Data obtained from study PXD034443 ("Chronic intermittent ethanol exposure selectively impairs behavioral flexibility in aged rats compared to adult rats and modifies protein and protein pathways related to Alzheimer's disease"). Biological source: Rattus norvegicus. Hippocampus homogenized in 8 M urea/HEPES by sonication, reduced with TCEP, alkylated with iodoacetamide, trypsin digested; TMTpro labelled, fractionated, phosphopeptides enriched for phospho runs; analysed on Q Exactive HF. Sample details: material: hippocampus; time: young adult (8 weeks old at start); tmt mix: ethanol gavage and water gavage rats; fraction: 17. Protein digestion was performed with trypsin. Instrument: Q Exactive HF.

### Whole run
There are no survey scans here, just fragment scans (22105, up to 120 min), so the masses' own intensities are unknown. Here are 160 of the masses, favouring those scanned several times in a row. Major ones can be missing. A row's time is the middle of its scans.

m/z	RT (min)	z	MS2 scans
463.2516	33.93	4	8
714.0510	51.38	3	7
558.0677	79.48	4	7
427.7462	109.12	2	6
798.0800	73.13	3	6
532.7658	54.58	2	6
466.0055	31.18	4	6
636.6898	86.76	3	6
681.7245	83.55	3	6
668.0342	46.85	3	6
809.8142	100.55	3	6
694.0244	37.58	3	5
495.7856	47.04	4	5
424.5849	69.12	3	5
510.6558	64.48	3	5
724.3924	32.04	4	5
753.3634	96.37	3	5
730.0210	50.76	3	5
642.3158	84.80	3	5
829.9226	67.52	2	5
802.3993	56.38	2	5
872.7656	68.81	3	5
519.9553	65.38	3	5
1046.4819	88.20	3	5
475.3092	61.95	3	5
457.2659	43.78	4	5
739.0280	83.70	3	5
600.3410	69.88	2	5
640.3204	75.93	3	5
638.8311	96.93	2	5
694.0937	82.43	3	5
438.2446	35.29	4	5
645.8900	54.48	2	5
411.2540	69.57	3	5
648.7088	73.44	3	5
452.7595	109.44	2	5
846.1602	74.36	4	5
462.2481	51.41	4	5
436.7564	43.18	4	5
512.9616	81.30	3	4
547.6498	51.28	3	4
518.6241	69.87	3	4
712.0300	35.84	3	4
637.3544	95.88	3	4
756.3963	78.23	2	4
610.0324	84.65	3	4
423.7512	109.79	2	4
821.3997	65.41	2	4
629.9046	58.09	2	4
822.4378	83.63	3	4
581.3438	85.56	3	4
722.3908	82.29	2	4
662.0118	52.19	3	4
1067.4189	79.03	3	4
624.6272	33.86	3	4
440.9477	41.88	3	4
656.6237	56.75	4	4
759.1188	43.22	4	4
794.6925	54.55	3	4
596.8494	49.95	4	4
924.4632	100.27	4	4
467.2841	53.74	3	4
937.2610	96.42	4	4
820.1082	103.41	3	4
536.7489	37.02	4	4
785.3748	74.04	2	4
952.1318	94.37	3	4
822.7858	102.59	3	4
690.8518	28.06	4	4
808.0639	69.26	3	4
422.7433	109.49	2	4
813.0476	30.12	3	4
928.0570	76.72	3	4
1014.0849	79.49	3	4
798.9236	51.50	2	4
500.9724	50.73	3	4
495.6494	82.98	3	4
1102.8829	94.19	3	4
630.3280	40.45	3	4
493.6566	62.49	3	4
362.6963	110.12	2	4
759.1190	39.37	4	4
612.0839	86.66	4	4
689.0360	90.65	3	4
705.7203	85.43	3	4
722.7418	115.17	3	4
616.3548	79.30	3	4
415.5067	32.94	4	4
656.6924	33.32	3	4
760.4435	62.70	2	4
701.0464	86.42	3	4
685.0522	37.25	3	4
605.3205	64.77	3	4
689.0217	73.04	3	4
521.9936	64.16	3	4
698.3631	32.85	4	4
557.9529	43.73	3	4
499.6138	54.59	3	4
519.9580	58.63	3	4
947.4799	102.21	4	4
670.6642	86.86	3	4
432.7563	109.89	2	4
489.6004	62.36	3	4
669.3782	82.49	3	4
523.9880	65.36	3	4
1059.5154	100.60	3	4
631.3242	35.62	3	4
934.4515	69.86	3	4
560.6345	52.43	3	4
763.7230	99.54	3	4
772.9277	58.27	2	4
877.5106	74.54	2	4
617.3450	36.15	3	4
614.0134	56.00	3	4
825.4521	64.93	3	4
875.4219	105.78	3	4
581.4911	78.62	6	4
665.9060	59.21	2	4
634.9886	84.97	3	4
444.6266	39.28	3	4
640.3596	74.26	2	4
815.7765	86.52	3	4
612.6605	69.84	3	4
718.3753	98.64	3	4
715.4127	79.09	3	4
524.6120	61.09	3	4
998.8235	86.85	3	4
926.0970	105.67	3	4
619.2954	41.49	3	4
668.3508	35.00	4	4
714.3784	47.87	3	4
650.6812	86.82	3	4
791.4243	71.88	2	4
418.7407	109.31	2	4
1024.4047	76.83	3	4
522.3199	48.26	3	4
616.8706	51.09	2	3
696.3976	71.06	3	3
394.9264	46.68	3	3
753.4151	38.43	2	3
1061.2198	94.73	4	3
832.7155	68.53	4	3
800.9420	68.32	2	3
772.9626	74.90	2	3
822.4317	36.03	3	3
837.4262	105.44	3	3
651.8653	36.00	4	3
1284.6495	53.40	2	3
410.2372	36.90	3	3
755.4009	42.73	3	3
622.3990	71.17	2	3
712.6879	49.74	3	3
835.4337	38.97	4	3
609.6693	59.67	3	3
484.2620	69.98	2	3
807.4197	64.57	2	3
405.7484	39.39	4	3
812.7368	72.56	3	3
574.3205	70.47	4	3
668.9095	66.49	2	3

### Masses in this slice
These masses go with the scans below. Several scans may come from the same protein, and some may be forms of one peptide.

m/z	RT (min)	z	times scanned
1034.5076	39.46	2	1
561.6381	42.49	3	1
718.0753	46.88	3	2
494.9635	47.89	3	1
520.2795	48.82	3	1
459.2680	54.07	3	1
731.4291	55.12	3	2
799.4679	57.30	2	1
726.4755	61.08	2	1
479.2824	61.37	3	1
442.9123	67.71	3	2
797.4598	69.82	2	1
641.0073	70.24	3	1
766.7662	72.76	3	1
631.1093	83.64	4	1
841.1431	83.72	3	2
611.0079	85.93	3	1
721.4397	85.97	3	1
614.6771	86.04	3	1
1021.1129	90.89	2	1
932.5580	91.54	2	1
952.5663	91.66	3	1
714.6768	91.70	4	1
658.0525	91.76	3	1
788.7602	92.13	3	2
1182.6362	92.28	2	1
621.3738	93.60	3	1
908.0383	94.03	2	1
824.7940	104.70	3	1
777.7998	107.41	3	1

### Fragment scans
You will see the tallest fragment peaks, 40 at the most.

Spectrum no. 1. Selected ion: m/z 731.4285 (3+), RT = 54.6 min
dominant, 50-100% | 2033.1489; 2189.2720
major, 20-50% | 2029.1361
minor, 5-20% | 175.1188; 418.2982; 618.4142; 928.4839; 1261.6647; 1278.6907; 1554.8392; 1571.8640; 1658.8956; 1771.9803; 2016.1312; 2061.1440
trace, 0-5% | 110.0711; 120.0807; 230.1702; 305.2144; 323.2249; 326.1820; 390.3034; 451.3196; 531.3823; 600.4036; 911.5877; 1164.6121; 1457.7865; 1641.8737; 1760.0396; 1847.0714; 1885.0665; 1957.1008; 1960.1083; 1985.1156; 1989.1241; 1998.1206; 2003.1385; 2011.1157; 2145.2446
Possible sequences:
1) [+304.2071]-LISPPVPPRPTQTASPAR selected as M+3, probability 0.90
Source protein: Dedicator of cytokinesis protein 4 (Dock4, A0A8I5ZNR8)
Identified fragments: {"y1": 175.1188, "intact tag": 305.2144, "y3-17": 326.1820, "a1": 390.3034, "b1": 418.2982, "b2": 531.3823, "b3-18": 600.4036, "b3": 618.4142, "b6": 911.5877, "y9": 928.4839, "y11-17": 1164.6121, "y12-17": 1261.6647, "y12": 1278.6907, "y14-17": 1457.7865, "y15-17": 1554.8392, "y15": 1571.8640, "y16-17": 1641.8737, "y16": 1658.8956, "b14": 1760.0396, "y17": 1771.9803, "b15": 1847.0714, "b17-17": 1998.1206, "p": 2189.2720}

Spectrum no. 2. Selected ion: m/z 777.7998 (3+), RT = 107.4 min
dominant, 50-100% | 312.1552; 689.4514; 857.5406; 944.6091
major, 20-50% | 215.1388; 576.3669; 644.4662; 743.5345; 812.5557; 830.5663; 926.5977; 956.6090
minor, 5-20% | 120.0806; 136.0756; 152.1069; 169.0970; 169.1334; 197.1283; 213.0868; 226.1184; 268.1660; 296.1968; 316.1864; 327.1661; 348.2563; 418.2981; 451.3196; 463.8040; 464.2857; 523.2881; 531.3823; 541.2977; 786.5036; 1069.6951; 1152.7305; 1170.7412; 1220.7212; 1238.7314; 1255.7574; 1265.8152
Possible sequences:
1) [+304.2071]-GTLLPAVLTLPVPDVPQTPV, probability 0.99
Source protein: RCG31274 (Klhdc7a, A6ITN4)
Identified fragments: {"int(PA)": 169.0970, "y2-18": 197.1283, "int(PD)": 213.0868, "y2": 215.1388, "int(PQ)": 226.1184, "int(PAV)": 268.1660, "int(VPD)": 312.1552, "y3": 316.1864, "int(PQT)": 327.1661, "y5-18": 523.2881, "y5": 541.2977, "b3": 576.3669, "b4": 689.4514, "b5": 786.5036, "b6": 857.5406, "b7": 956.6090, "b8": 1069.6951, "b9-18": 1152.7305, "b9": 1170.7412, "b10-18": 1265.8152}

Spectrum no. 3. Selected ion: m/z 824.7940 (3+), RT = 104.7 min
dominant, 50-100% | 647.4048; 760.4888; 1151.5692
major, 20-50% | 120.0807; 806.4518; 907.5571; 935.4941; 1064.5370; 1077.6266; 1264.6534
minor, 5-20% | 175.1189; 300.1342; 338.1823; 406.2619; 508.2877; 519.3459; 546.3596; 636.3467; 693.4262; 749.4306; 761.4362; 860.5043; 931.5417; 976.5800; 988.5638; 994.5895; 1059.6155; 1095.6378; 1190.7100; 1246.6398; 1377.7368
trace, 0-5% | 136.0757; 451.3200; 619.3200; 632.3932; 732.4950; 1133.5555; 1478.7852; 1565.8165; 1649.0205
Possible sequences:
1) [+304.2071]-TLQIFSTILSEEGIQGLYR, probability 0.99
Source protein: Mitochondrial S-adenosylmethionine carrier protein (Slc25a26, A0A8I6AAR8)
Identified fragments: {"immonium F": 120.0807, "immonium Y": 136.0757, "y1": 175.1189, "y2": 338.1823, "b1": 406.2619, "y4": 508.2877, "b2": 519.3459, "y5-17": 619.3200, "y5": 636.3467, "b3": 647.4048, "a4": 732.4950, "y6": 749.4306, "b4": 760.4888, "y7": 806.4518, "b5": 907.5571, "y8": 935.4941, "b6-18": 976.5800, "b6": 994.5895, "y9": 1064.5370, "b7-18": 1077.6266, "b7": 1095.6378, "y10-18": 1133.5555, "y10": 1151.5692, "b8-18": 1190.7100, "y11-18": 1246.6398, "y11": 1264.6534, "y12": 1377.7368, "y13": 1478.7852, "y14": 1565.8165}

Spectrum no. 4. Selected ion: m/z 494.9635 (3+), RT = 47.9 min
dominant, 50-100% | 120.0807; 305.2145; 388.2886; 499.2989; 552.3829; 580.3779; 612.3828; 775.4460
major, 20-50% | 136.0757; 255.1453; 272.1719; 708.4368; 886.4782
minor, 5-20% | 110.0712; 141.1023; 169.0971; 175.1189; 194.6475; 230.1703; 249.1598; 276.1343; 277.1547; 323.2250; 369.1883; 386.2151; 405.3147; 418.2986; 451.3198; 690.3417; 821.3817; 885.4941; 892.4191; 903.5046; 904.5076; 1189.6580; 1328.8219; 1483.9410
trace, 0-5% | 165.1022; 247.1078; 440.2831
Possible sequences:
1) K[+304.2071]FQYLLNPR, probability 0.95
2) K[+304.2071]FQYILNPR, probability 0.05
Source protein: Diacylglycerol kinase beta (Dgkb, P49621) (or a close relative)
Identified fragments (top candidate): {"immonium F": 120.0807, "immonium Y": 136.0757, "y1": 175.1189, "int(YL-28)": 249.1598, "y2-17": 255.1453, "y2": 272.1719, "int(FQ)": 276.1343, "int(YL)": 277.1547, "intact tag": 305.2145, "y3-17": 369.1883, "y3": 386.2151, "a1": 405.3147, "y4": 499.2989, "a2": 552.3829, "b2": 580.3779, "y5": 612.3828, "b3": 708.4368, "y6": 775.4460, "y7-17": 886.4782, "y7": 903.5046}

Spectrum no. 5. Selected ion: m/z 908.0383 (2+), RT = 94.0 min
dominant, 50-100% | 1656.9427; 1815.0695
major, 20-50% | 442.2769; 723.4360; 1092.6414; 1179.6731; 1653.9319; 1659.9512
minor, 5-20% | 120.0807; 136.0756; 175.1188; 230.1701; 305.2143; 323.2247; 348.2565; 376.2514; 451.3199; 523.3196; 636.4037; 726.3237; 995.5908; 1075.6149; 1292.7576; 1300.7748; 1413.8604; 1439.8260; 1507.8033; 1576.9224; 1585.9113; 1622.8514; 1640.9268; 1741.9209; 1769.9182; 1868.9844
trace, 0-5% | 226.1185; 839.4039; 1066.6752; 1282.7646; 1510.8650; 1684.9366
Possible sequences:
1) [+304.2071]-AFLSPPTLLEGPLR, probability 0.99
Source protein: Melanoma inhibitory activity protein 2 (Mia2, A0A8I5ZSK4)
Identified fragments: {"immonium F": 120.0807, "y1": 175.1188, "intact tag": 305.2143, "a1": 348.2565, "b1": 376.2514, "y4": 442.2769, "b2": 523.3196, "b3": 636.4037, "b4": 723.4360, "y9": 995.5908, "y10-17": 1075.6149, "y10": 1092.6414, "y11": 1179.6731, "y12": 1292.7576, "y13": 1439.8260, "p": 1815.0695}

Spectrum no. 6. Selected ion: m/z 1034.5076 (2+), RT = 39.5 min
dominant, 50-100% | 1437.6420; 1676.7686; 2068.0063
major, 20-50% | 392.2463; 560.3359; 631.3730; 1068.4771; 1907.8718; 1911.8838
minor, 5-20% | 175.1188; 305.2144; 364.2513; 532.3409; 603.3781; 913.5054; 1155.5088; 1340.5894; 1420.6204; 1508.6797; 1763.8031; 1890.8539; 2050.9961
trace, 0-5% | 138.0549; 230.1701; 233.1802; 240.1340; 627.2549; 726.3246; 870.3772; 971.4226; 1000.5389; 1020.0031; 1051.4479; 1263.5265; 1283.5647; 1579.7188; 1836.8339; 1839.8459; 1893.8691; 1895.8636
Possible sequences:
1) [+304.2071]-SPAAPGQSPTGSVC[+57.0215]YER, probability 0.99
Source protein: Cold shock domain-containing protein E1 (Csde1, P18395)
Identified fragments: {"y1": 175.1188, "int(PAA)": 240.1340, "intact tag": 305.2144, "a1": 364.2513, "b1": 392.2463, "a3": 532.3409, "b3": 560.3359, "a4": 603.3781, "y4": 627.2549, "b4": 631.3730, "y5": 726.3246, "y7": 870.3772, "b7": 913.5054, "y8": 971.4226, "b8": 1000.5389, "y9-17": 1051.4479, "y9": 1068.4771, "y10": 1155.5088, "y11": 1283.5647, "y12": 1340.5894, "y13-17": 1420.6204, "y13": 1437.6420, "y14": 1508.6797, "y15": 1579.7188, "y16": 1676.7686, "p": 2068.0063}

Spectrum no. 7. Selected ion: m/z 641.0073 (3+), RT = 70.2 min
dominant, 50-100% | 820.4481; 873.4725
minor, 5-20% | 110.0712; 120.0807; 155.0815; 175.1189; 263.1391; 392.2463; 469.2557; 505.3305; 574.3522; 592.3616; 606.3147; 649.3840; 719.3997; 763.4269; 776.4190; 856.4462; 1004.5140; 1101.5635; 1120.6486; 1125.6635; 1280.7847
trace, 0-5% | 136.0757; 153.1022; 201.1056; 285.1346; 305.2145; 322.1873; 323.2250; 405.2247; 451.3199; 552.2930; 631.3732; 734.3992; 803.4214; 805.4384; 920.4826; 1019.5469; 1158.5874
Possible sequences:
1) [+304.2071]-SLSGNGPMPGLHFFR, probability 0.99
Source protein: Diacylglycerol kinase beta (Dgkb, P49621)
Identified fragments: {"immonium H": 110.0712, "immonium F": 120.0807, "int(GP)": 155.0815, "y1": 175.1189, "int(HF)": 285.1346, "intact tag": 305.2145, "y2": 322.1873, "b1": 392.2463, "int(PGLH)": 405.2247, "y3": 469.2557, "b2": 505.3305, "int(PGLHF)": 552.2930, "b3-18": 574.3522, "b3": 592.3616, "y4": 606.3147, "b4-18": 631.3732, "b4": 649.3840, "y5": 719.3997, "b5": 763.4269, "y6": 776.4190, "b6-17": 803.4214, "b6": 820.4481, "y7-17": 856.4462, "y7": 873.4725, "y8": 1004.5140, "y9": 1101.5635, "y10": 1158.5874}

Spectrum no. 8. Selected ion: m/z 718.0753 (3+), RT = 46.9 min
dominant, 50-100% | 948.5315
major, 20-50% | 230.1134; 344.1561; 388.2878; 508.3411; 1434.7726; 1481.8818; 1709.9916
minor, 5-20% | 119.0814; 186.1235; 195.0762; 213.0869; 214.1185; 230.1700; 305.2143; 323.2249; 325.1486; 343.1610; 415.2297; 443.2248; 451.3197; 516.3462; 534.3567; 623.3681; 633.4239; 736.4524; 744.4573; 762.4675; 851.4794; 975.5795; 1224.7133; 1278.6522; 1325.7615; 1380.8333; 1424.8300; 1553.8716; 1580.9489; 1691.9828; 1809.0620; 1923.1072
Possible sequences:
1) TQNVEVTK[+304.2071]PDIDGK[+304.2071], probability 0.99
Source protein: CD2-associated protein (Cd2ap, F1LRS8)
Identified fragments: {"int(NV-28)": 186.1235, "b2-17": 213.0869, "int(NV)": 214.1185, "b2": 230.1134, "intact tag": 305.2143, "int(NVE-18)": 325.1486, "int(NVE)": 343.1610, "b3": 344.1561, "a4": 415.2297, "b4": 443.2248, "y1": 451.3197, "y2": 508.3411, "int(TK[+304.2071]-18)": 516.3462, "int(TK[+304.2071])": 534.3567, "y3": 623.3681, "int(VTK[+304.2071])": 633.4239, "y4": 736.4524, "int(EVTK[+304.2071])": 762.4675, "y5": 851.4794, "y6": 948.5315, "y7": 1380.8333, "y8": 1481.8818, "y9": 1580.9489, "y10-18": 1691.9828, "y10": 1709.9916, "y11": 1809.0620, "y12": 1923.1072}

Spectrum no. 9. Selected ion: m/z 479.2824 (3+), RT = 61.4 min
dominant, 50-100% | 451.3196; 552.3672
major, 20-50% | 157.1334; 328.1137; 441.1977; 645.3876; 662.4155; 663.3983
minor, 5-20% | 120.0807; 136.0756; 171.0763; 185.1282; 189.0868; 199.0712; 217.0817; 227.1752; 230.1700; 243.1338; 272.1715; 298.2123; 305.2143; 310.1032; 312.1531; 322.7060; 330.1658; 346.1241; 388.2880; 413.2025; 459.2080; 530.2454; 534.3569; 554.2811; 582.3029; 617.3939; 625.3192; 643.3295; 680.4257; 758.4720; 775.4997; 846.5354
Possible sequences:
1) ESELLALQTK[+304.2071], probability 0.99
Source protein: ERC protein 2 (Erc2, Q8K3M6)
Identified fragments: {"int(LA-28)": 157.1334, "int(LA)": 185.1282, "a2": 189.0868, "b2-18": 199.0712, "b2": 217.0817, "int(LL)": 227.1752, "int(EL)": 243.1338, "int(LLA)": 298.2123, "intact tag": 305.2143, "int(SEL-18)": 312.1531, "b3-18": 328.1137, "int(SEL)": 330.1658, "b3": 346.1241, "b4-18": 441.1977, "y1": 451.3196, "b4": 459.2080, "y2-18": 534.3569, "y2": 552.3672, "b5-18": 554.2811, "b6-18": 625.3192, "b6": 643.3295, "y9-17^2+": 645.3876, "y3-18": 662.4155, "y3-17": 663.3983, "y3": 680.4257, "y4-18": 775.4997, "y5-18": 846.5354}

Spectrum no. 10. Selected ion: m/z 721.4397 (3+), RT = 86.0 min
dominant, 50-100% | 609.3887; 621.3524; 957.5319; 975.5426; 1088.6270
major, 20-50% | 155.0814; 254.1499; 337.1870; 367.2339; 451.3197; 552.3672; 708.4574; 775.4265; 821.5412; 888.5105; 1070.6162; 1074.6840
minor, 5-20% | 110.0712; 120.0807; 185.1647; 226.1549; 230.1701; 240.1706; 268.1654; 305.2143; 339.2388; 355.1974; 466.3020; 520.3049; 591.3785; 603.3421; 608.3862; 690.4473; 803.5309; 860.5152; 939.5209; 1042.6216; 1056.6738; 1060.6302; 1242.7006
Possible sequences:
1) [+304.2071]-SQTPGISLPGVLVGTK[+304.2071], probability 0.99
Source protein: Intraflagellar transport 27 (Ift27, A0A8I5ZYK4)
Identified fragments: {"int(PG)": 155.0814, "int(PGV)": 254.1499, "int(PGI)": 268.1654, "intact tag": 305.2143, "int(PGIS)": 355.1974, "int(LPGV)": 367.2339, "y1": 451.3197, "int(PGVLV)": 466.3020, "b2": 520.3049, "y2": 552.3672, "y3-18": 591.3785, "b3-18": 603.3421, "y3": 609.3887, "b3": 621.3524, "y4-18": 690.4473, "y4": 708.4574, "b5": 775.4265, "y5-18": 803.5309, "y5": 821.5412, "a6": 860.5152, "b6": 888.5105, "b7-18": 957.5319, "b7": 975.5426, "y8-18": 1056.6738, "a8": 1060.6302, "b8-18": 1070.6162, "y8": 1074.6840, "b8": 1088.6270, "b10": 1242.7006}

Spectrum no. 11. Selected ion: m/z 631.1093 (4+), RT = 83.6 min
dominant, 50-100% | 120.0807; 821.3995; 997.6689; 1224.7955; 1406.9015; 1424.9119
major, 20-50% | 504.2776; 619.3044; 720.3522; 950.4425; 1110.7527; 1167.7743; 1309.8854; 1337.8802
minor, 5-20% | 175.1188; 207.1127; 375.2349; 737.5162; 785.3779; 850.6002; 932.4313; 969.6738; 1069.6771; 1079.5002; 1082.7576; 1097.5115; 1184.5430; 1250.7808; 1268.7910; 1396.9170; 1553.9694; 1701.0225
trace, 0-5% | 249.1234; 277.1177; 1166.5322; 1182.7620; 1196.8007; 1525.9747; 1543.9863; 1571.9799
Possible sequences:
1) [+304.2071]-K[+304.2071]LFIGGLSFETTDESLR, probability 0.99
Source protein: Heterogeneous nuclear ribonucleoprotein A1 (Hnrnpa1, P04256)
Identified fragments: {"immonium F": 120.0807, "y1": 175.1188, "int(FE-28)": 249.1234, "int(FE)": 277.1177, "y3": 375.2349, "y4": 504.2776, "y5": 619.3044, "y6": 720.3522, "b1": 737.5162, "y7": 821.3995, "b2": 850.6002, "y8-18": 932.4313, "y8": 950.4425, "a3": 969.6738, "b3": 997.6689, "y9-18": 1079.5002, "a4": 1082.7576, "y9": 1097.5115, "b4": 1110.7527, "y10-18": 1166.5322, "b5": 1167.7743, "y10": 1184.5430, "a6": 1196.8007, "b6": 1224.7955, "a7": 1309.8854, "b7": 1337.8802, "a8": 1396.9170, "b8-18": 1406.9015, "b8": 1424.9119, "a9": 1543.9863, "b9-18": 1553.9694, "b9": 1571.9799, "b10": 1701.0225}

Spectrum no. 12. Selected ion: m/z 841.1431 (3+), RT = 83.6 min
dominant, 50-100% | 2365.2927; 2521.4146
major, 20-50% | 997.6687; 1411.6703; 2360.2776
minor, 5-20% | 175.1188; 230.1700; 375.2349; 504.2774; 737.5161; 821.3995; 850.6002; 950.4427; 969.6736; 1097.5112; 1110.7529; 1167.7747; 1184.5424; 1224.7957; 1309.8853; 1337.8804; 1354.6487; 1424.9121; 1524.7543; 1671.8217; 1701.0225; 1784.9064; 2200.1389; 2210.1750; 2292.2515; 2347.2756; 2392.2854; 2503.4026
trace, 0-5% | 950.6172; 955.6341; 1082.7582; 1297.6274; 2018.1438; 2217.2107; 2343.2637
Same neutral mass as scan 11, in a different charge state and at about the same time. Shared peaks include scan 11's b10, y1, y3, y4, y7, y8, y9 and y10.
Possible sequences:
1) [+304.2071]-K[+304.2071]LFIGGLSFETTDESLR, probability 0.99
Source protein: Heterogeneous nuclear ribonucleoprotein A1 (Hnrnpa1, P04256)
Identified fragments: {"y1": 175.1188, "y3": 375.2349, "y4": 504.2774, "b1": 737.5161, "y7": 821.3995, "b2": 850.6002, "y8": 950.4427, "a3": 969.6736, "b3": 997.6687, "a4": 1082.7582, "y9": 1097.5112, "b4": 1110.7529, "b5": 1167.7747, "y10": 1184.5424, "b6": 1224.7957, "y11": 1297.6274, "a7": 1309.8853, "b7": 1337.8804, "y12": 1354.6487, "y13": 1411.6703, "b8": 1424.9121, "y14": 1524.7543, "y15": 1671.8217, "b10": 1701.0225, "y16": 1784.9064, "b13": 2018.1438, "b15-17": 2217.2107, "p": 2521.4146}

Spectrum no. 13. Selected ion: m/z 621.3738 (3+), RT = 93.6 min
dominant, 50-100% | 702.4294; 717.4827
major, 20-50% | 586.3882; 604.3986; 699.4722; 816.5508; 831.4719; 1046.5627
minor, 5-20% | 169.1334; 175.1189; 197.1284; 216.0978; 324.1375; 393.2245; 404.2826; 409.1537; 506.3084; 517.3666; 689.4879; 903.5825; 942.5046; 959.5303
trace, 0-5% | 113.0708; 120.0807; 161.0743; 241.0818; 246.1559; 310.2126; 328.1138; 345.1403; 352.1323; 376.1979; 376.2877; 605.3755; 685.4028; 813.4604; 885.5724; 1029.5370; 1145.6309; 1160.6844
Possible sequences:
1) [+304.2071]-VISLVSQEPVLFAR, probability 0.99
Source protein: ABC-type oligopeptide transporter ABCB9 (Abcb9, Q9QYJ4)
Identified fragments: {"immonium F": 120.0807, "int(PV-28)": 169.1334, "y1": 175.1189, "int(PV)": 197.1284, "int(SQ)": 216.0978, "y2": 246.1559, "int(PVL)": 310.2126, "int(SQE)": 345.1403, "y3-17": 376.1979, "a1": 376.2877, "y3": 393.2245, "b1": 404.2826, "y4": 506.3084, "b2": 517.3666, "b3-18": 586.3882, "b3": 604.3986, "y5": 605.3755, "y6-17": 685.4028, "a4": 689.4879, "b4-18": 699.4722, "y6": 702.4294, "b4": 717.4827, "y7-18": 813.4604, "b5": 816.5508, "y7": 831.4719, "b6-18": 885.5724, "b6": 903.5825, "y8-17": 942.5046, "y8": 959.5303, "y9-17": 1029.5370, "y9": 1046.5627, "y10": 1145.6309, "b8": 1160.6844}

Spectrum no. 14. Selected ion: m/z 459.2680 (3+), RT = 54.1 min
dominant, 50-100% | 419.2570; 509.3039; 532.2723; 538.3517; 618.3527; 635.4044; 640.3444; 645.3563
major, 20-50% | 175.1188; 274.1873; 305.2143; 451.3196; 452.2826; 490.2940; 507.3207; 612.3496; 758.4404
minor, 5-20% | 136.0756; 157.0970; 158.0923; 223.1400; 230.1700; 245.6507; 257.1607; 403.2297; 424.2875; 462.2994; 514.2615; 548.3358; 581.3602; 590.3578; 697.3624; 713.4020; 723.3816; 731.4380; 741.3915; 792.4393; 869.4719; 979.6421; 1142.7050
Possible sequences:
1) [+304.2071]-NAQLLEEVR, probability 0.99
Source protein: ERC protein 2 (Erc2, Q8K3M6)
Identified fragments: {"y1-17": 158.0923, "y1": 175.1188, "y2-17": 257.1607, "y2": 274.1873, "intact tag": 305.2143, "y3": 403.2297, "b1": 419.2570, "a2": 462.2994, "b2": 490.2940, "y4-18": 514.2615, "y4": 532.2723, "a3": 590.3578, "b3": 618.3527, "y5": 645.3563, "b4": 731.4380, "y6": 758.4404, "y7-17": 869.4719}

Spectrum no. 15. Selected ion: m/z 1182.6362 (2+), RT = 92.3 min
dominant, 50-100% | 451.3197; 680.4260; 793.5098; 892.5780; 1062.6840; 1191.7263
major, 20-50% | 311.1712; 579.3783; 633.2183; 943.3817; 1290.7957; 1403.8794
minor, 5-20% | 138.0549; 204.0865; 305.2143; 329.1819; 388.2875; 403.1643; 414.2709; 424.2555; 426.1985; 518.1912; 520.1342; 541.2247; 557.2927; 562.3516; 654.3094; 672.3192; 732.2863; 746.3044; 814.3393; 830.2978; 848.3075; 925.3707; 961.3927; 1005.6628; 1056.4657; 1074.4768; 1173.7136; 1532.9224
Possible sequences:
1) LGGTIDDC[+57.0215]ELVEGLVLTQK[+304.2071], probability 0.99
Source protein: T-complex protein 1 subunit delta (Cct4, Q7TPB1)
Identified fragments: {"intact tag": 305.2143, "b4-18": 311.1712, "b4": 329.1819, "int(C[+57.0215]EL)": 403.1643, "b5-18": 424.2555, "y1": 451.3197, "int(DC[+57.0215]EL)": 518.1912, "int(DDC[+57.0215]E)": 520.1342, "b6": 557.2927, "y2-17": 562.3516, "y2": 579.3783, "b7-18": 654.3094, "b7": 672.3192, "y3": 680.4260, "y4": 793.5098, "b8-18": 814.3393, "y5": 892.5780, "b9-18": 943.3817, "b9": 961.3927, "y6": 1005.6628, "b10-18": 1056.4657, "y7": 1062.6840, "b10": 1074.4768, "y8-18": 1173.7136, "y8": 1191.7263, "y9": 1290.7957, "y10": 1403.8794, "y11": 1532.9224}

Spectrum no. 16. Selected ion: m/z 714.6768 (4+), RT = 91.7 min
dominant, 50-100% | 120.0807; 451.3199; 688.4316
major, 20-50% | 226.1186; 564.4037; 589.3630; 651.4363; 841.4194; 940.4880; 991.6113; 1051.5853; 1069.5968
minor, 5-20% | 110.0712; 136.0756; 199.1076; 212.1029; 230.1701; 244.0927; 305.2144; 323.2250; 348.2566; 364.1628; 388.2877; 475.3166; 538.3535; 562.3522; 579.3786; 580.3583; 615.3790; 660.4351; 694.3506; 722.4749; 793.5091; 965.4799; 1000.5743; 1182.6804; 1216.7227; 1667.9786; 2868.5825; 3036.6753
Possible sequences:
1) [+304.2071]-VANVPNTSLLVNIPQPTAASLK[+304.2071], probability 0.99
Source protein: GATA zinc finger domain containing 2A (Gatad2a, A0ABK0LDI1)
Identified fragments: {"int(PT)": 199.1076, "int(PN)": 212.1029, "int(PQ)": 226.1186, "intact tag": 305.2144, "y1": 451.3199, "b2": 475.3166, "y2": 564.4037, "b3": 589.3630, "y3": 651.4363, "a4": 660.4351, "b4": 688.4316, "y4": 722.4749, "y5": 793.5091, "y7": 991.6113, "b7": 1000.5743, "b8-18": 1069.5968, "b9-18": 1182.6804, "y9": 1216.7227}

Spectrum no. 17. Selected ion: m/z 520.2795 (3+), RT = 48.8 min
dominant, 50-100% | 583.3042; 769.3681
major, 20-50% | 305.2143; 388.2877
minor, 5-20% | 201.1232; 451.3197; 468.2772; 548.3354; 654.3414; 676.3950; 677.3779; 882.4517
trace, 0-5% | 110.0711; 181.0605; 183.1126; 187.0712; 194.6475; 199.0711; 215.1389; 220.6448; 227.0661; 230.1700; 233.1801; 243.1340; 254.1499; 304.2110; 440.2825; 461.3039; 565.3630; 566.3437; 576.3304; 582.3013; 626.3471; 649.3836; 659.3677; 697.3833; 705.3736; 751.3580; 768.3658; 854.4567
Possible sequences:
1) [+304.2071]-YDADLEN[-17.0265]K[+304.2071], probability 0.75
2) none of these, probability 0.25
Source protein: Transgelin-3 (Tagln3, P37805), if the peptide is right
Identified fragments: {"int(DA)": 187.0712, "int(EN[-17.0265]-28)": 199.0711, "int(LE-28)": 215.1389, "int(EN[-17.0265])": 227.0661, "int(LE)": 243.1340, "intact tag": 305.2143, "a1": 440.2825, "y1": 451.3197, "b1": 468.2772, "y2": 548.3354, "b2": 583.3042, "a3": 626.3471, "b3": 654.3414, "y3-18": 659.3677, "y3": 677.3779, "b4-18": 751.3580, "b4": 769.3681, "a5": 854.4567, "b5": 882.4517}

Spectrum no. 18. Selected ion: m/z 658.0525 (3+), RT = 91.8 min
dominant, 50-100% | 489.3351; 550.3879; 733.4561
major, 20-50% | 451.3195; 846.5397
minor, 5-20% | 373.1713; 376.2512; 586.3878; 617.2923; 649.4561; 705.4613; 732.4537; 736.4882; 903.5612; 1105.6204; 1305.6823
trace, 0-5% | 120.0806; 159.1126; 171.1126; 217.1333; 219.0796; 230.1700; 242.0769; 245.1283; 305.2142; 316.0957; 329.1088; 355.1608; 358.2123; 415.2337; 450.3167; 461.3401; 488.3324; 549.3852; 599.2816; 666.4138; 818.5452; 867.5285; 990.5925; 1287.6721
Possible sequences:
1) [+304.2071]-AIPFLGSDMSVVK[+304.2071], probability 0.99
Source protein: Saccharopine dehydrogenase-like oxidoreductase (Sccpdh, Q6AY30)
Identified fragments: {"immonium F": 120.0806, "int(LG)": 171.1126, "int(PF-28)": 217.1333, "int(MS)": 219.0796, "int(PF)": 245.1283, "intact tag": 305.2142, "int(IPF)": 358.2123, "int(LGSD)": 373.1713, "b1": 376.2512, "int(PFLG)": 415.2337, "y1": 451.3195, "a2": 461.3401, "b2": 489.3351, "y2": 550.3879, "b3": 586.3878, "int(PFLGSD)": 617.2923, "y3": 649.4561, "a4": 705.4613, "b4": 733.4561, "y4": 736.4882, "a5": 818.5452, "b5": 846.5397, "y5": 867.5285, "b6": 903.5612, "b7": 990.5925, "b8": 1105.6204, "b10-18": 1305.6823}

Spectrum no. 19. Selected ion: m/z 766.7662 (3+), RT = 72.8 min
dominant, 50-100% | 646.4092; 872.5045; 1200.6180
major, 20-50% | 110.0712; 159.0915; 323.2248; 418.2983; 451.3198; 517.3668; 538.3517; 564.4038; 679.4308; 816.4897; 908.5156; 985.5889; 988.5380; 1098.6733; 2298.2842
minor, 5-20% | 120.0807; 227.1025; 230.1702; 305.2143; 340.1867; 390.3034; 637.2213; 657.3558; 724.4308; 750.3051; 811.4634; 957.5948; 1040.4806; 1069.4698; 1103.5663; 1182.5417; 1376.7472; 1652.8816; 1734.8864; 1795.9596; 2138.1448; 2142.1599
Possible sequences:
1) [+304.2071]-IVEPEILPDGDHDLK[+304.2071], probability 0.99
Source protein: Fructose-bisphosphate aldolase A (Aldoa, P05065) (or a close relative)
Identified fragments: {"immonium H": 110.0712, "int(EP)": 227.1025, "intact tag": 305.2143, "int(PEI)": 340.1867, "a1": 390.3034, "b1": 418.2983, "y1": 451.3198, "b2": 517.3668, "y2": 564.4038, "int(PDGDHD)": 637.2213, "b3": 646.4092, "y9^2+": 657.3558, "y3": 679.4308, "y4": 816.4897, "b5": 872.5045, "a6": 957.5948, "b6": 985.5889, "y6": 988.5380, "b7": 1098.6733, "y7": 1103.5663, "y8": 1200.6180, "y12": 1652.8816, "b13": 1734.8864, "p": 2298.2842}

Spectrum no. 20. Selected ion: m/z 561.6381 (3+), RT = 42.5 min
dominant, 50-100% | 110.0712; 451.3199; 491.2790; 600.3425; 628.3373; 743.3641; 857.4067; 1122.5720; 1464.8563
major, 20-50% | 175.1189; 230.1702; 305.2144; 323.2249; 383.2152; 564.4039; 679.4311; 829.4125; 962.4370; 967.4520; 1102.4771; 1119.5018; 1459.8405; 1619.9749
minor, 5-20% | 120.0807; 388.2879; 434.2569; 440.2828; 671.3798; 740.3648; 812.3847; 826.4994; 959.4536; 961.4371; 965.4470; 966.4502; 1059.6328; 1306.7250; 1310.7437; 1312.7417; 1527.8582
Possible sequences:
1) [+304.2071]-EGHDNFDLK[+304.2071], probability 0.99
Source protein: Zinc finger FYVE-type containing 19 (Zfyve19, A0A8I6GL48)
Identified fragments: {"immonium H": 110.0712, "immonium F": 120.0807, "intact tag": 305.2144, "b1": 434.2569, "y1": 451.3199, "b2": 491.2790, "y2": 564.4039, "a3": 600.3425, "b3": 628.3373, "y3": 679.4311, "b4": 743.3641, "y4": 826.4994, "a5": 829.4125, "b5": 857.4067, "b7-17": 1102.4771, "b7": 1119.5018}

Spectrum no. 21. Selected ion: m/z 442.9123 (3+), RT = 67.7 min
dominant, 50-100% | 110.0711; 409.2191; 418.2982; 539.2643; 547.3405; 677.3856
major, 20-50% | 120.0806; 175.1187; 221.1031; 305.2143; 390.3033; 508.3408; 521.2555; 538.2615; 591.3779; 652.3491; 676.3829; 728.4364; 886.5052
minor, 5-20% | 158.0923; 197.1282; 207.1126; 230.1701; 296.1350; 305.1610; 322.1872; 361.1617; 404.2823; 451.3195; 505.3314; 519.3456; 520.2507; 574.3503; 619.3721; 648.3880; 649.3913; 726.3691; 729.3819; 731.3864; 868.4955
Possible sequences:
1) [+304.2071]-LEEIESFR, probability 0.99
Source protein: ERC protein 2 (Erc2, Q8K3M6)
Identified fragments: {"immonium F": 120.0806, "y1-17": 158.0923, "y1": 175.1187, "y2-17": 305.1610, "intact tag": 305.2143, "y2": 322.1872, "a1": 390.3033, "y3": 409.2191, "b1": 418.2982, "a2": 519.3456, "y4-18": 520.2507, "y4": 538.2615, "b2": 547.3405, "a3": 648.3880, "b3": 676.3829}

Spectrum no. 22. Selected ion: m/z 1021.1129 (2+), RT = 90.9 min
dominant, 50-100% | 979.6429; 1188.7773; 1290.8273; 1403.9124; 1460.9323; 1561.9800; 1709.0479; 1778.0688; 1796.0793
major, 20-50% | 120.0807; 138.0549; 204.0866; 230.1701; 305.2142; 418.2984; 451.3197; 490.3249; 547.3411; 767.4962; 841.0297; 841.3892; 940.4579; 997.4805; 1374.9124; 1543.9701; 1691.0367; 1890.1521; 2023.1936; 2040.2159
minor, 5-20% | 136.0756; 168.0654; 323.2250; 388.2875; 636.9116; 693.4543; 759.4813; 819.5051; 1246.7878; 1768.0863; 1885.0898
Possible sequences:
1) [+304.2071]-LEK[+304.2071]PLTIGTFSLN, probability 0.99
Source protein: Copine-5 (Cpne5, A0A8I6A0U5)
Identified fragments: {"immonium F": 120.0807, "intact tag": 305.2142, "b1": 418.2984, "b2": 547.3411, "b6-18^2+": 636.9116, "b7-18^2+": 693.4543, "b3": 979.6429, "b6": 1290.8273, "b7": 1403.9124, "b8": 1460.9323, "b9-18": 1543.9701, "b9": 1561.9800, "b10-18": 1691.0367, "b10": 1709.0479, "a11": 1768.0863, "b11-18": 1778.0688, "b11": 1796.0793}

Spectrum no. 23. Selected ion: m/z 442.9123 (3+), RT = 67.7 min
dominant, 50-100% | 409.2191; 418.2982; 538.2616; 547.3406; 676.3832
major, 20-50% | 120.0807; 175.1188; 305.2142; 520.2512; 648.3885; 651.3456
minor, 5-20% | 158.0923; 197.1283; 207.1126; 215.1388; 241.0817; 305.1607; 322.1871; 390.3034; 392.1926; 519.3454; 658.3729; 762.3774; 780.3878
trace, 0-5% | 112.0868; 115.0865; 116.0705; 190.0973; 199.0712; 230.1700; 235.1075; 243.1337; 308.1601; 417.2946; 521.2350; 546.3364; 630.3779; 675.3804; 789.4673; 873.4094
The same precursor as scan 21 and at about the same time. Recurring here: scan 21's b1, b2, b3, y1, y2, y3 and y4.
Possible sequences:
1) [+304.2071]-LEEIESFR, probability 0.99
Source protein: ERC protein 2 (Erc2, Q8K3M6)
Identified fragments: {"immonium R-17": 112.0868, "immonium F": 120.0807, "y1-17": 158.0923, "y1": 175.1188, "int(SF-28)": 207.1126, "int(EI-28)": 215.1388, "int(SF)": 235.1075, "int(EI)": 243.1337, "y2-17": 305.1607, "intact tag": 305.2142, "y2": 322.1871, "a1": 390.3034, "y3-17": 392.1926, "y3": 409.2191, "b1": 418.2982, "a2": 519.3454, "y4-18": 520.2512, "y4-17": 521.2350, "y4": 538.2616, "b2": 547.3406, "a3": 648.3885, "y5": 651.3456, "b3-18": 658.3729, "b3": 676.3832, "y6-18": 762.3774, "y6": 780.3878, "b4": 789.4673}

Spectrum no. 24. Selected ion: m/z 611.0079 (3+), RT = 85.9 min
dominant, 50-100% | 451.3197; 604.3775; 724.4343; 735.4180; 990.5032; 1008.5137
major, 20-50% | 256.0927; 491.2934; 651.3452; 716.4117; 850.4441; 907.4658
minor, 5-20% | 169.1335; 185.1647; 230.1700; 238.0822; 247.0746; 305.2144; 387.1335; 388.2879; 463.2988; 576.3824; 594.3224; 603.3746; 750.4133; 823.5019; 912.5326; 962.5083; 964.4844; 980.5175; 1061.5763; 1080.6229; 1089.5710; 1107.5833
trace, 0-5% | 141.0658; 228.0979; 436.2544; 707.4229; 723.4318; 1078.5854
Possible sequences:
1) [+304.2071]-WLMDGTVLC[+57.0215]K[+304.2071], probability 0.99
Source protein: Transgelin-3 (Tagln3, P37805)
Identified fragments: {"int(MD)": 247.0746, "intact tag": 305.2144, "y1": 451.3197, "a1": 463.2988, "b1": 491.2934, "a2": 576.3824, "y2-17": 594.3224, "b2": 604.3775, "a3": 707.4229, "y3": 724.4343, "b3": 735.4180, "y4": 823.5019, "b4": 850.4441, "b5": 907.4658, "a6": 980.5175, "b6-18": 990.5032, "b6": 1008.5137, "y7-18": 1078.5854, "b7-18": 1089.5710, "b7": 1107.5833}

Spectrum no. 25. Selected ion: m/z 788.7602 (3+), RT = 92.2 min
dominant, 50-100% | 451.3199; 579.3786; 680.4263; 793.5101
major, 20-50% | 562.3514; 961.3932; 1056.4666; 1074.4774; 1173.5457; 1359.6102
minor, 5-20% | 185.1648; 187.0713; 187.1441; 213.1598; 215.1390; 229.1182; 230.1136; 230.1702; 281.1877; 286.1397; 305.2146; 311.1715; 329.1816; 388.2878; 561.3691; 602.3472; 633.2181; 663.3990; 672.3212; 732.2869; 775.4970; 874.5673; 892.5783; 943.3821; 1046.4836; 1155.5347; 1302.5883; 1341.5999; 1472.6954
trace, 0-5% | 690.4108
Same neutral mass as scan 15, in a different charge state and at about the same time. Shared peaks include scan 15's b7, b9, b10, y1, y2, y3, y4 and y5.
Possible sequences:
1) LGGTIDDC[+57.0215]ELVEGLVLTQK[+304.2071], probability 0.99
Source protein: T-complex protein 1 subunit delta (Cct4, Q7TPB1)
Identified fragments: {"int(LV-28)": 185.1648, "int(EG)": 187.0713, "int(TI-28)": 187.1441, "int(LV)": 213.1598, "int(TI)": 215.1390, "int(ID)": 229.1182, "int(TQ)": 230.1136, "int(VEG)": 286.1397, "intact tag": 305.2146, "b4-18": 311.1715, "b4": 329.1816, "y1": 451.3199, "y2-18": 561.3691, "y2-17": 562.3514, "y2": 579.3786, "y3-17": 663.3990, "b7": 672.3212, "y3": 680.4263, "y4-18": 775.4970, "y4": 793.5101, "y5-18": 874.5673, "y5": 892.5783, "b9-18": 943.3821, "b9": 961.3932, "a10": 1046.4836, "b10-18": 1056.4666, "b10": 1074.4774, "b11-18": 1155.5347, "b11": 1173.5457, "b12": 1302.5883, "b13-18": 1341.5999, "b13": 1359.6102, "b14": 1472.6954}

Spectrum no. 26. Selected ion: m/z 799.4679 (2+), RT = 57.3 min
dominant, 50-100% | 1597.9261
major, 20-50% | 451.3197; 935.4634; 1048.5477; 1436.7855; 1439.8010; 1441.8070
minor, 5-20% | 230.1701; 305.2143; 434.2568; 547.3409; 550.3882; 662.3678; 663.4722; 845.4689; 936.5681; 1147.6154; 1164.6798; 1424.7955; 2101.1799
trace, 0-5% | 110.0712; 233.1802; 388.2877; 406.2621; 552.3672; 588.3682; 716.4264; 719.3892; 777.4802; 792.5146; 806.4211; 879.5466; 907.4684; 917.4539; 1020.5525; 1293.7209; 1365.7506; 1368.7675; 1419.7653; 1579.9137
Possible sequences:
1) [+304.2071]-EIDGSEIVK[+304.2071], probability 0.99
Source protein: Dedicator of cytokinesis protein 4 (Dock4, A0A8I5ZNR8)
Identified fragments: {"intact tag": 305.2143, "a1": 406.2621, "b1": 434.2568, "y1": 451.3197, "b2": 547.3409, "y2": 550.3882, "b3": 662.3678, "y3": 663.4722, "b4": 719.3892, "y4": 792.5146, "b5": 806.4211, "y5": 879.5466, "a6": 907.4684, "b6-18": 917.4539, "b6": 935.4634, "y6": 936.5681, "a7": 1020.5525, "b7": 1048.5477, "b8": 1147.6154, "y8": 1164.6798, "p": 1597.9261}

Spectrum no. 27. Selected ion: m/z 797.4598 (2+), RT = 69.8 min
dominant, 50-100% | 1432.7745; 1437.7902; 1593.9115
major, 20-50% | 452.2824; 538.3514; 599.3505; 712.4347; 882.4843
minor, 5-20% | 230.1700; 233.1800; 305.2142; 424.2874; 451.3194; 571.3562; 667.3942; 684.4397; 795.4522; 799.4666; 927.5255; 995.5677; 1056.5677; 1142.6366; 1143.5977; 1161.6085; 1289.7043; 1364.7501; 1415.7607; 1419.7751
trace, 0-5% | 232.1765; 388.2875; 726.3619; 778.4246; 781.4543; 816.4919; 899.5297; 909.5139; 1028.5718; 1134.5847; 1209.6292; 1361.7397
Possible sequences:
1) [+304.2071]-FFLSQESK[+304.2071], probability 0.99
Source protein: Dedicator of cytokinesis protein 4 (Dock4, A0A8I5ZNR8)
Identified fragments: {"intact tag": 305.2142, "a1": 424.2874, "y1": 451.3194, "b1": 452.2824, "y2": 538.3514, "a2": 571.3562, "b2": 599.3505, "y3": 667.3942, "a3": 684.4397, "b3": 712.4347, "y4-17": 778.4246, "b4-18": 781.4543, "y4": 795.4522, "b4": 799.4666, "y5": 882.4843, "a5": 899.5297, "b5-18": 909.5139, "b5": 927.5255, "y6": 995.5677, "a6": 1028.5718, "b6": 1056.5677, "y7": 1142.6366, "b7": 1143.5977, "p": 1593.9115}

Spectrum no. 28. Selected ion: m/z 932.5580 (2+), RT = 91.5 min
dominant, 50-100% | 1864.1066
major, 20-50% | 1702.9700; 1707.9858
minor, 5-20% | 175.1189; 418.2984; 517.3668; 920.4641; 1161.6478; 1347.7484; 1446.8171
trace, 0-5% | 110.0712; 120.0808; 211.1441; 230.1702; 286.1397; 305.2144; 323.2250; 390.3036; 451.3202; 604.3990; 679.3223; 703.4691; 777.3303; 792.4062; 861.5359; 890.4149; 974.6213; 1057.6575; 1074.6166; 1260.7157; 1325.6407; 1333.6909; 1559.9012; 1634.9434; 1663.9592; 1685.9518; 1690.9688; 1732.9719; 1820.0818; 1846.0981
Possible sequences:
1) [+304.2071]-LVSVSALTLATETVR, probability 0.99
Source protein: T-complex protein 1 subunit delta (Cct4, Q7TPB1)
Identified fragments: {"y1": 175.1189, "intact tag": 305.2144, "a1": 390.3036, "b1": 418.2984, "b2": 517.3668, "b3": 604.3990, "b4": 703.4691, "b6": 861.5359, "b7": 974.6213, "b8-18": 1057.6575, "y10": 1074.6166, "y11": 1161.6478, "y12": 1260.7157, "y13": 1347.7484, "y14": 1446.8171, "p": 1864.1066}

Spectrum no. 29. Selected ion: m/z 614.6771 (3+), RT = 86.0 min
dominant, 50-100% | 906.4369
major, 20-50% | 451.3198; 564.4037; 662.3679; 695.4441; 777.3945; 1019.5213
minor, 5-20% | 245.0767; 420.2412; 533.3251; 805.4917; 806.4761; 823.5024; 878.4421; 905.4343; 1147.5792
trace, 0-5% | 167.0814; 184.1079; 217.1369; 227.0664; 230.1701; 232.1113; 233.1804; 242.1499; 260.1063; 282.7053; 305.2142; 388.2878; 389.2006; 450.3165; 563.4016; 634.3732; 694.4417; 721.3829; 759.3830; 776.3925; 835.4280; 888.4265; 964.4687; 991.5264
Possible sequences:
1) [+304.2071]-DLEDEIQMLK[+304.2071], probability 0.99
Source protein: ERC protein 2 (Erc2, Q8K3M6)
Identified fragments: {"int(ED-18)": 227.0664, "int(QM-28)": 232.1113, "int(IQ)": 242.1499, "int(ED)": 245.0767, "int(QM)": 260.1063, "y2^2+": 282.7053, "intact tag": 305.2142, "b1": 420.2412, "y1": 451.3198, "b2": 533.3251, "y2": 564.4037, "a3": 634.3732, "b3": 662.3679, "y3": 695.4441, "b4-18": 759.3830, "b4": 777.3945, "y4-18": 805.4917, "y4-17": 806.4761, "y4": 823.5024, "a5": 878.4421, "b5-18": 888.4265, "b5": 906.4369, "a6": 991.5264, "b6": 1019.5213, "b7": 1147.5792}

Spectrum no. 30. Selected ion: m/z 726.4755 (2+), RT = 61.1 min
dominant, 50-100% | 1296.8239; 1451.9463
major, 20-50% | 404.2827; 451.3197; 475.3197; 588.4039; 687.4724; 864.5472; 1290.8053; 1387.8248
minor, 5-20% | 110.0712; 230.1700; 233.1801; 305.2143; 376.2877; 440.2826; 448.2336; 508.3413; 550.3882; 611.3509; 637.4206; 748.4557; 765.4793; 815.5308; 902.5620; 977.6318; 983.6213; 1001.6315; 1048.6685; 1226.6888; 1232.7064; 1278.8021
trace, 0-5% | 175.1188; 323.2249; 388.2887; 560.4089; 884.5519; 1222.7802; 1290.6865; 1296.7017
Possible sequences:
1) [+304.2071]-LGITQIAK[+304.2071], probability 0.25
2) [+304.2071]-VAAALGTLK[+304.2071], probability 0.05
3) none of these, probability 0.70
Source protein: Coiled-coil domain containing 7 (Ccdc7b, Q6AYJ6), if the peptide is right
Identified fragments (top candidate): {"intact tag": 305.2143, "y1": 451.3197, "b2": 475.3197, "a3": 560.4089, "b3": 588.4039, "y5": 864.5472, "y6": 977.6318, "b7-18": 983.6213, "b7": 1001.6315, "p": 1451.9463}

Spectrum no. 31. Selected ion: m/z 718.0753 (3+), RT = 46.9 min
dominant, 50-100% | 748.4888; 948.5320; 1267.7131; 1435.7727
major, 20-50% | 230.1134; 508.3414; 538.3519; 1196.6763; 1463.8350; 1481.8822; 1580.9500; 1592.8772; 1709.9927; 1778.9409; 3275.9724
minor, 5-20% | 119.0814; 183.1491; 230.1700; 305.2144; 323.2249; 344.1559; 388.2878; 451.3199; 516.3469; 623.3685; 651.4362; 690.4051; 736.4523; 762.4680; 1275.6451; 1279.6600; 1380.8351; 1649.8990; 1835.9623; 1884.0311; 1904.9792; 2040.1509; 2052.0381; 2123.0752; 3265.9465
The same precursor as scan 8 and at about the same time. Recurring here: that scan's y2, y3, y4, y6, y7, y8, y9 and y10.
Possible sequences:
1) TQNVEVTK[+304.2071]PDIDGK[+304.2071], probability 0.99
Source protein: CD2-associated protein (Cd2ap, F1LRS8)
Identified fragments: {"b2": 230.1134, "intact tag": 305.2144, "b3": 344.1559, "y1": 451.3199, "y2": 508.3414, "y3": 623.3685, "y4": 736.4523, "int(EVTK[+304.2071])": 762.4680, "y6": 948.5320, "y7": 1380.8351, "y8": 1481.8822, "y9": 1580.9500, "y10": 1709.9927}

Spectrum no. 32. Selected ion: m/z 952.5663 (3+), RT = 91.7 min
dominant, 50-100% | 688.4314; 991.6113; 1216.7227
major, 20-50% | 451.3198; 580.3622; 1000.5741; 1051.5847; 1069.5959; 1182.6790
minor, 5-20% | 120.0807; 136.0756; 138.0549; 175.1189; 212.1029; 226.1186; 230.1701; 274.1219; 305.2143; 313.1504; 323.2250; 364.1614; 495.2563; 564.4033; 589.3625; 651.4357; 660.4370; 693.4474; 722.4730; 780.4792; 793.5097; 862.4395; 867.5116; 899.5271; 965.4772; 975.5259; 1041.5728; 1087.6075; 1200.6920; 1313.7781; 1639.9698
Same neutral mass as scan 16, at another charge and at about the same time. Shared peaks include that scan's b7, y1, y2, y3, y4, y5, y7 and y9.
Possible sequences:
1) [+304.2071]-VANVPNTSLLVNIPQPTAASLK[+304.2071], probability 0.99
Source protein: GATA zinc finger domain containing 2A (Gatad2a, A0ABK0LDI1)
Identified fragments: {"int(PN)": 212.1029, "int(PQ)": 226.1186, "intact tag": 305.2143, "int(PNT)": 313.1504, "y1": 451.3198, "int(PQPTA)": 495.2563, "y2": 564.4033, "b3": 589.3625, "y3": 651.4357, "a4": 660.4370, "b4": 688.4314, "y4": 722.4730, "y5": 793.5097, "b6": 899.5271, "y7": 991.6113, "b7": 1000.5741, "b8-18": 1069.5959, "b8": 1087.6075, "b9-18": 1182.6790, "b9": 1200.6920, "y9": 1216.7227, "b10": 1313.7781, "b13": 1639.9698}

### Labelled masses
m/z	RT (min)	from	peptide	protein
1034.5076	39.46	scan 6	[+304.2071]-SPAAPGQSPTGSVC[+57.0215]YER	Csde1
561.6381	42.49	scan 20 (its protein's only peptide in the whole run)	[+304.2071]-EGHDNFDLK[+304.2071]	Zfyve19 (rests on one peptide)
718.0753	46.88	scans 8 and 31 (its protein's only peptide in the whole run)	TQNVEVTK[+304.2071]PDIDGK[+304.2071]	Cd2ap (rests on one peptide)
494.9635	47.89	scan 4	K[+304.2071]FQYLLNPR	Dgkb (or a close relative)
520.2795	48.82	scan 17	[+304.2071]-YDADLEN[-17.0265]K[+304.2071] (uncertain)	Tagln3, if the peptide is right
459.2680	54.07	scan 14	[+304.2071]-NAQLLEEVR	Erc2
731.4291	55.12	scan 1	[+304.2071]-LISPPVPPRPTQTASPAR selected as M+3	Dock4
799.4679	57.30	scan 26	[+304.2071]-EIDGSEIVK[+304.2071]	Dock4
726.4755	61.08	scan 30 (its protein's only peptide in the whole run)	[+304.2071]-LGITQIAK[+304.2071] (only a guess)	Ccdc7b, if the peptide is right (rests on one peptide)
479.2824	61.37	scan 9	ESELLALQTK[+304.2071]	Erc2
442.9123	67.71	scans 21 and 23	[+304.2071]-LEEIESFR	Erc2
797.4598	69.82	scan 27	[+304.2071]-FFLSQESK[+304.2071]	Dock4
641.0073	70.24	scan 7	[+304.2071]-SLSGNGPMPGLHFFR	Dgkb
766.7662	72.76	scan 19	[+304.2071]-IVEPEILPDGDHDLK[+304.2071]	Aldoa (or a close relative)
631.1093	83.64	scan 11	[+304.2071]-K[+304.2071]LFIGGLSFETTDESLR	Hnrnpa1
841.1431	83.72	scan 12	[+304.2071]-K[+304.2071]LFIGGLSFETTDESLR	Hnrnpa1
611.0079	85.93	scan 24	[+304.2071]-WLMDGTVLC[+57.0215]K[+304.2071]	Tagln3
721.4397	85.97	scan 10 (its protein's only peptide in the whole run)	[+304.2071]-SQTPGISLPGVLVGTK[+304.2071]	Ift27 (rests on one peptide)
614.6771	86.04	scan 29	[+304.2071]-DLEDEIQMLK[+304.2071]	Erc2
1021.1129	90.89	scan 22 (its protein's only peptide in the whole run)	[+304.2071]-LEK[+304.2071]PLTIGTFSLN	Cpne5 (rests on one peptide)
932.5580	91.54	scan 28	[+304.2071]-LVSVSALTLATETVR	Cct4
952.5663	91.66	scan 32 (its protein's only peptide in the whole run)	[+304.2071]-VANVPNTSLLVNIPQPTAASLK[+304.2071]	Gatad2a (rests on one peptide)
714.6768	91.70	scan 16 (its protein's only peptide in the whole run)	[+304.2071]-VANVPNTSLLVNIPQPTAASLK[+304.2071]	Gatad2a (rests on one peptide)
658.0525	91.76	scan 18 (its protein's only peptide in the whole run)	[+304.2071]-AIPFLGSDMSVVK[+304.2071]	Sccpdh (rests on one peptide)
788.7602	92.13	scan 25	LGGTIDDC[+57.0215]ELVEGLVLTQK[+304.2071]	Cct4
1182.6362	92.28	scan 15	LGGTIDDC[+57.0215]ELVEGLVLTQK[+304.2071]	Cct4
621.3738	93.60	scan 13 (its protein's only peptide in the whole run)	[+304.2071]-VISLVSQEPVLFAR	Abcb9 (rests on one peptide)
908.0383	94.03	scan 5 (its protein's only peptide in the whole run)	[+304.2071]-AFLSPPTLLEGPLR	Mia2 (rests on one peptide)
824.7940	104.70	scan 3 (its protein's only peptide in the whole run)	[+304.2071]-TLQIFSTILSEEGIQGLYR	Slc25a26 (rests on one peptide)
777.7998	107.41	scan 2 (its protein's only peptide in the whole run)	[+304.2071]-GTLLPAVLTLPVPDVPQTPV	Klhdc7a (rests on one peptide)

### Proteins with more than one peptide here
- Scans 1, 26 and 27: 3 peptides of Dedicator of cytokinesis protein 4 (Dock4, A0A8I5ZNR8). These scans cover residues 606-614, 744-751 and 1794-1811 of its 1978 residues.
- Scans 4 and 7: 2 peptides of Diacylglycerol kinase beta (Dgkb, P49621). These scans cover residues 455-463 and 467-481 of its 801 residues. 1 of the peptides could also come from a close relative.
- Scans 9, 14, 21, 23 and 29: 4 peptides of ERC protein 2 (Erc2, Q8K3M6). These scans cover residues 396-405, 447-456, 612-619 and 779-787 of its 957 residues.
- Scans 15, 25 and 28: 2 peptides of T-complex protein 1 subunit delta (Cct4, Q7TPB1). These scans cover residues 214-232 and 513-527 of its 539 residues.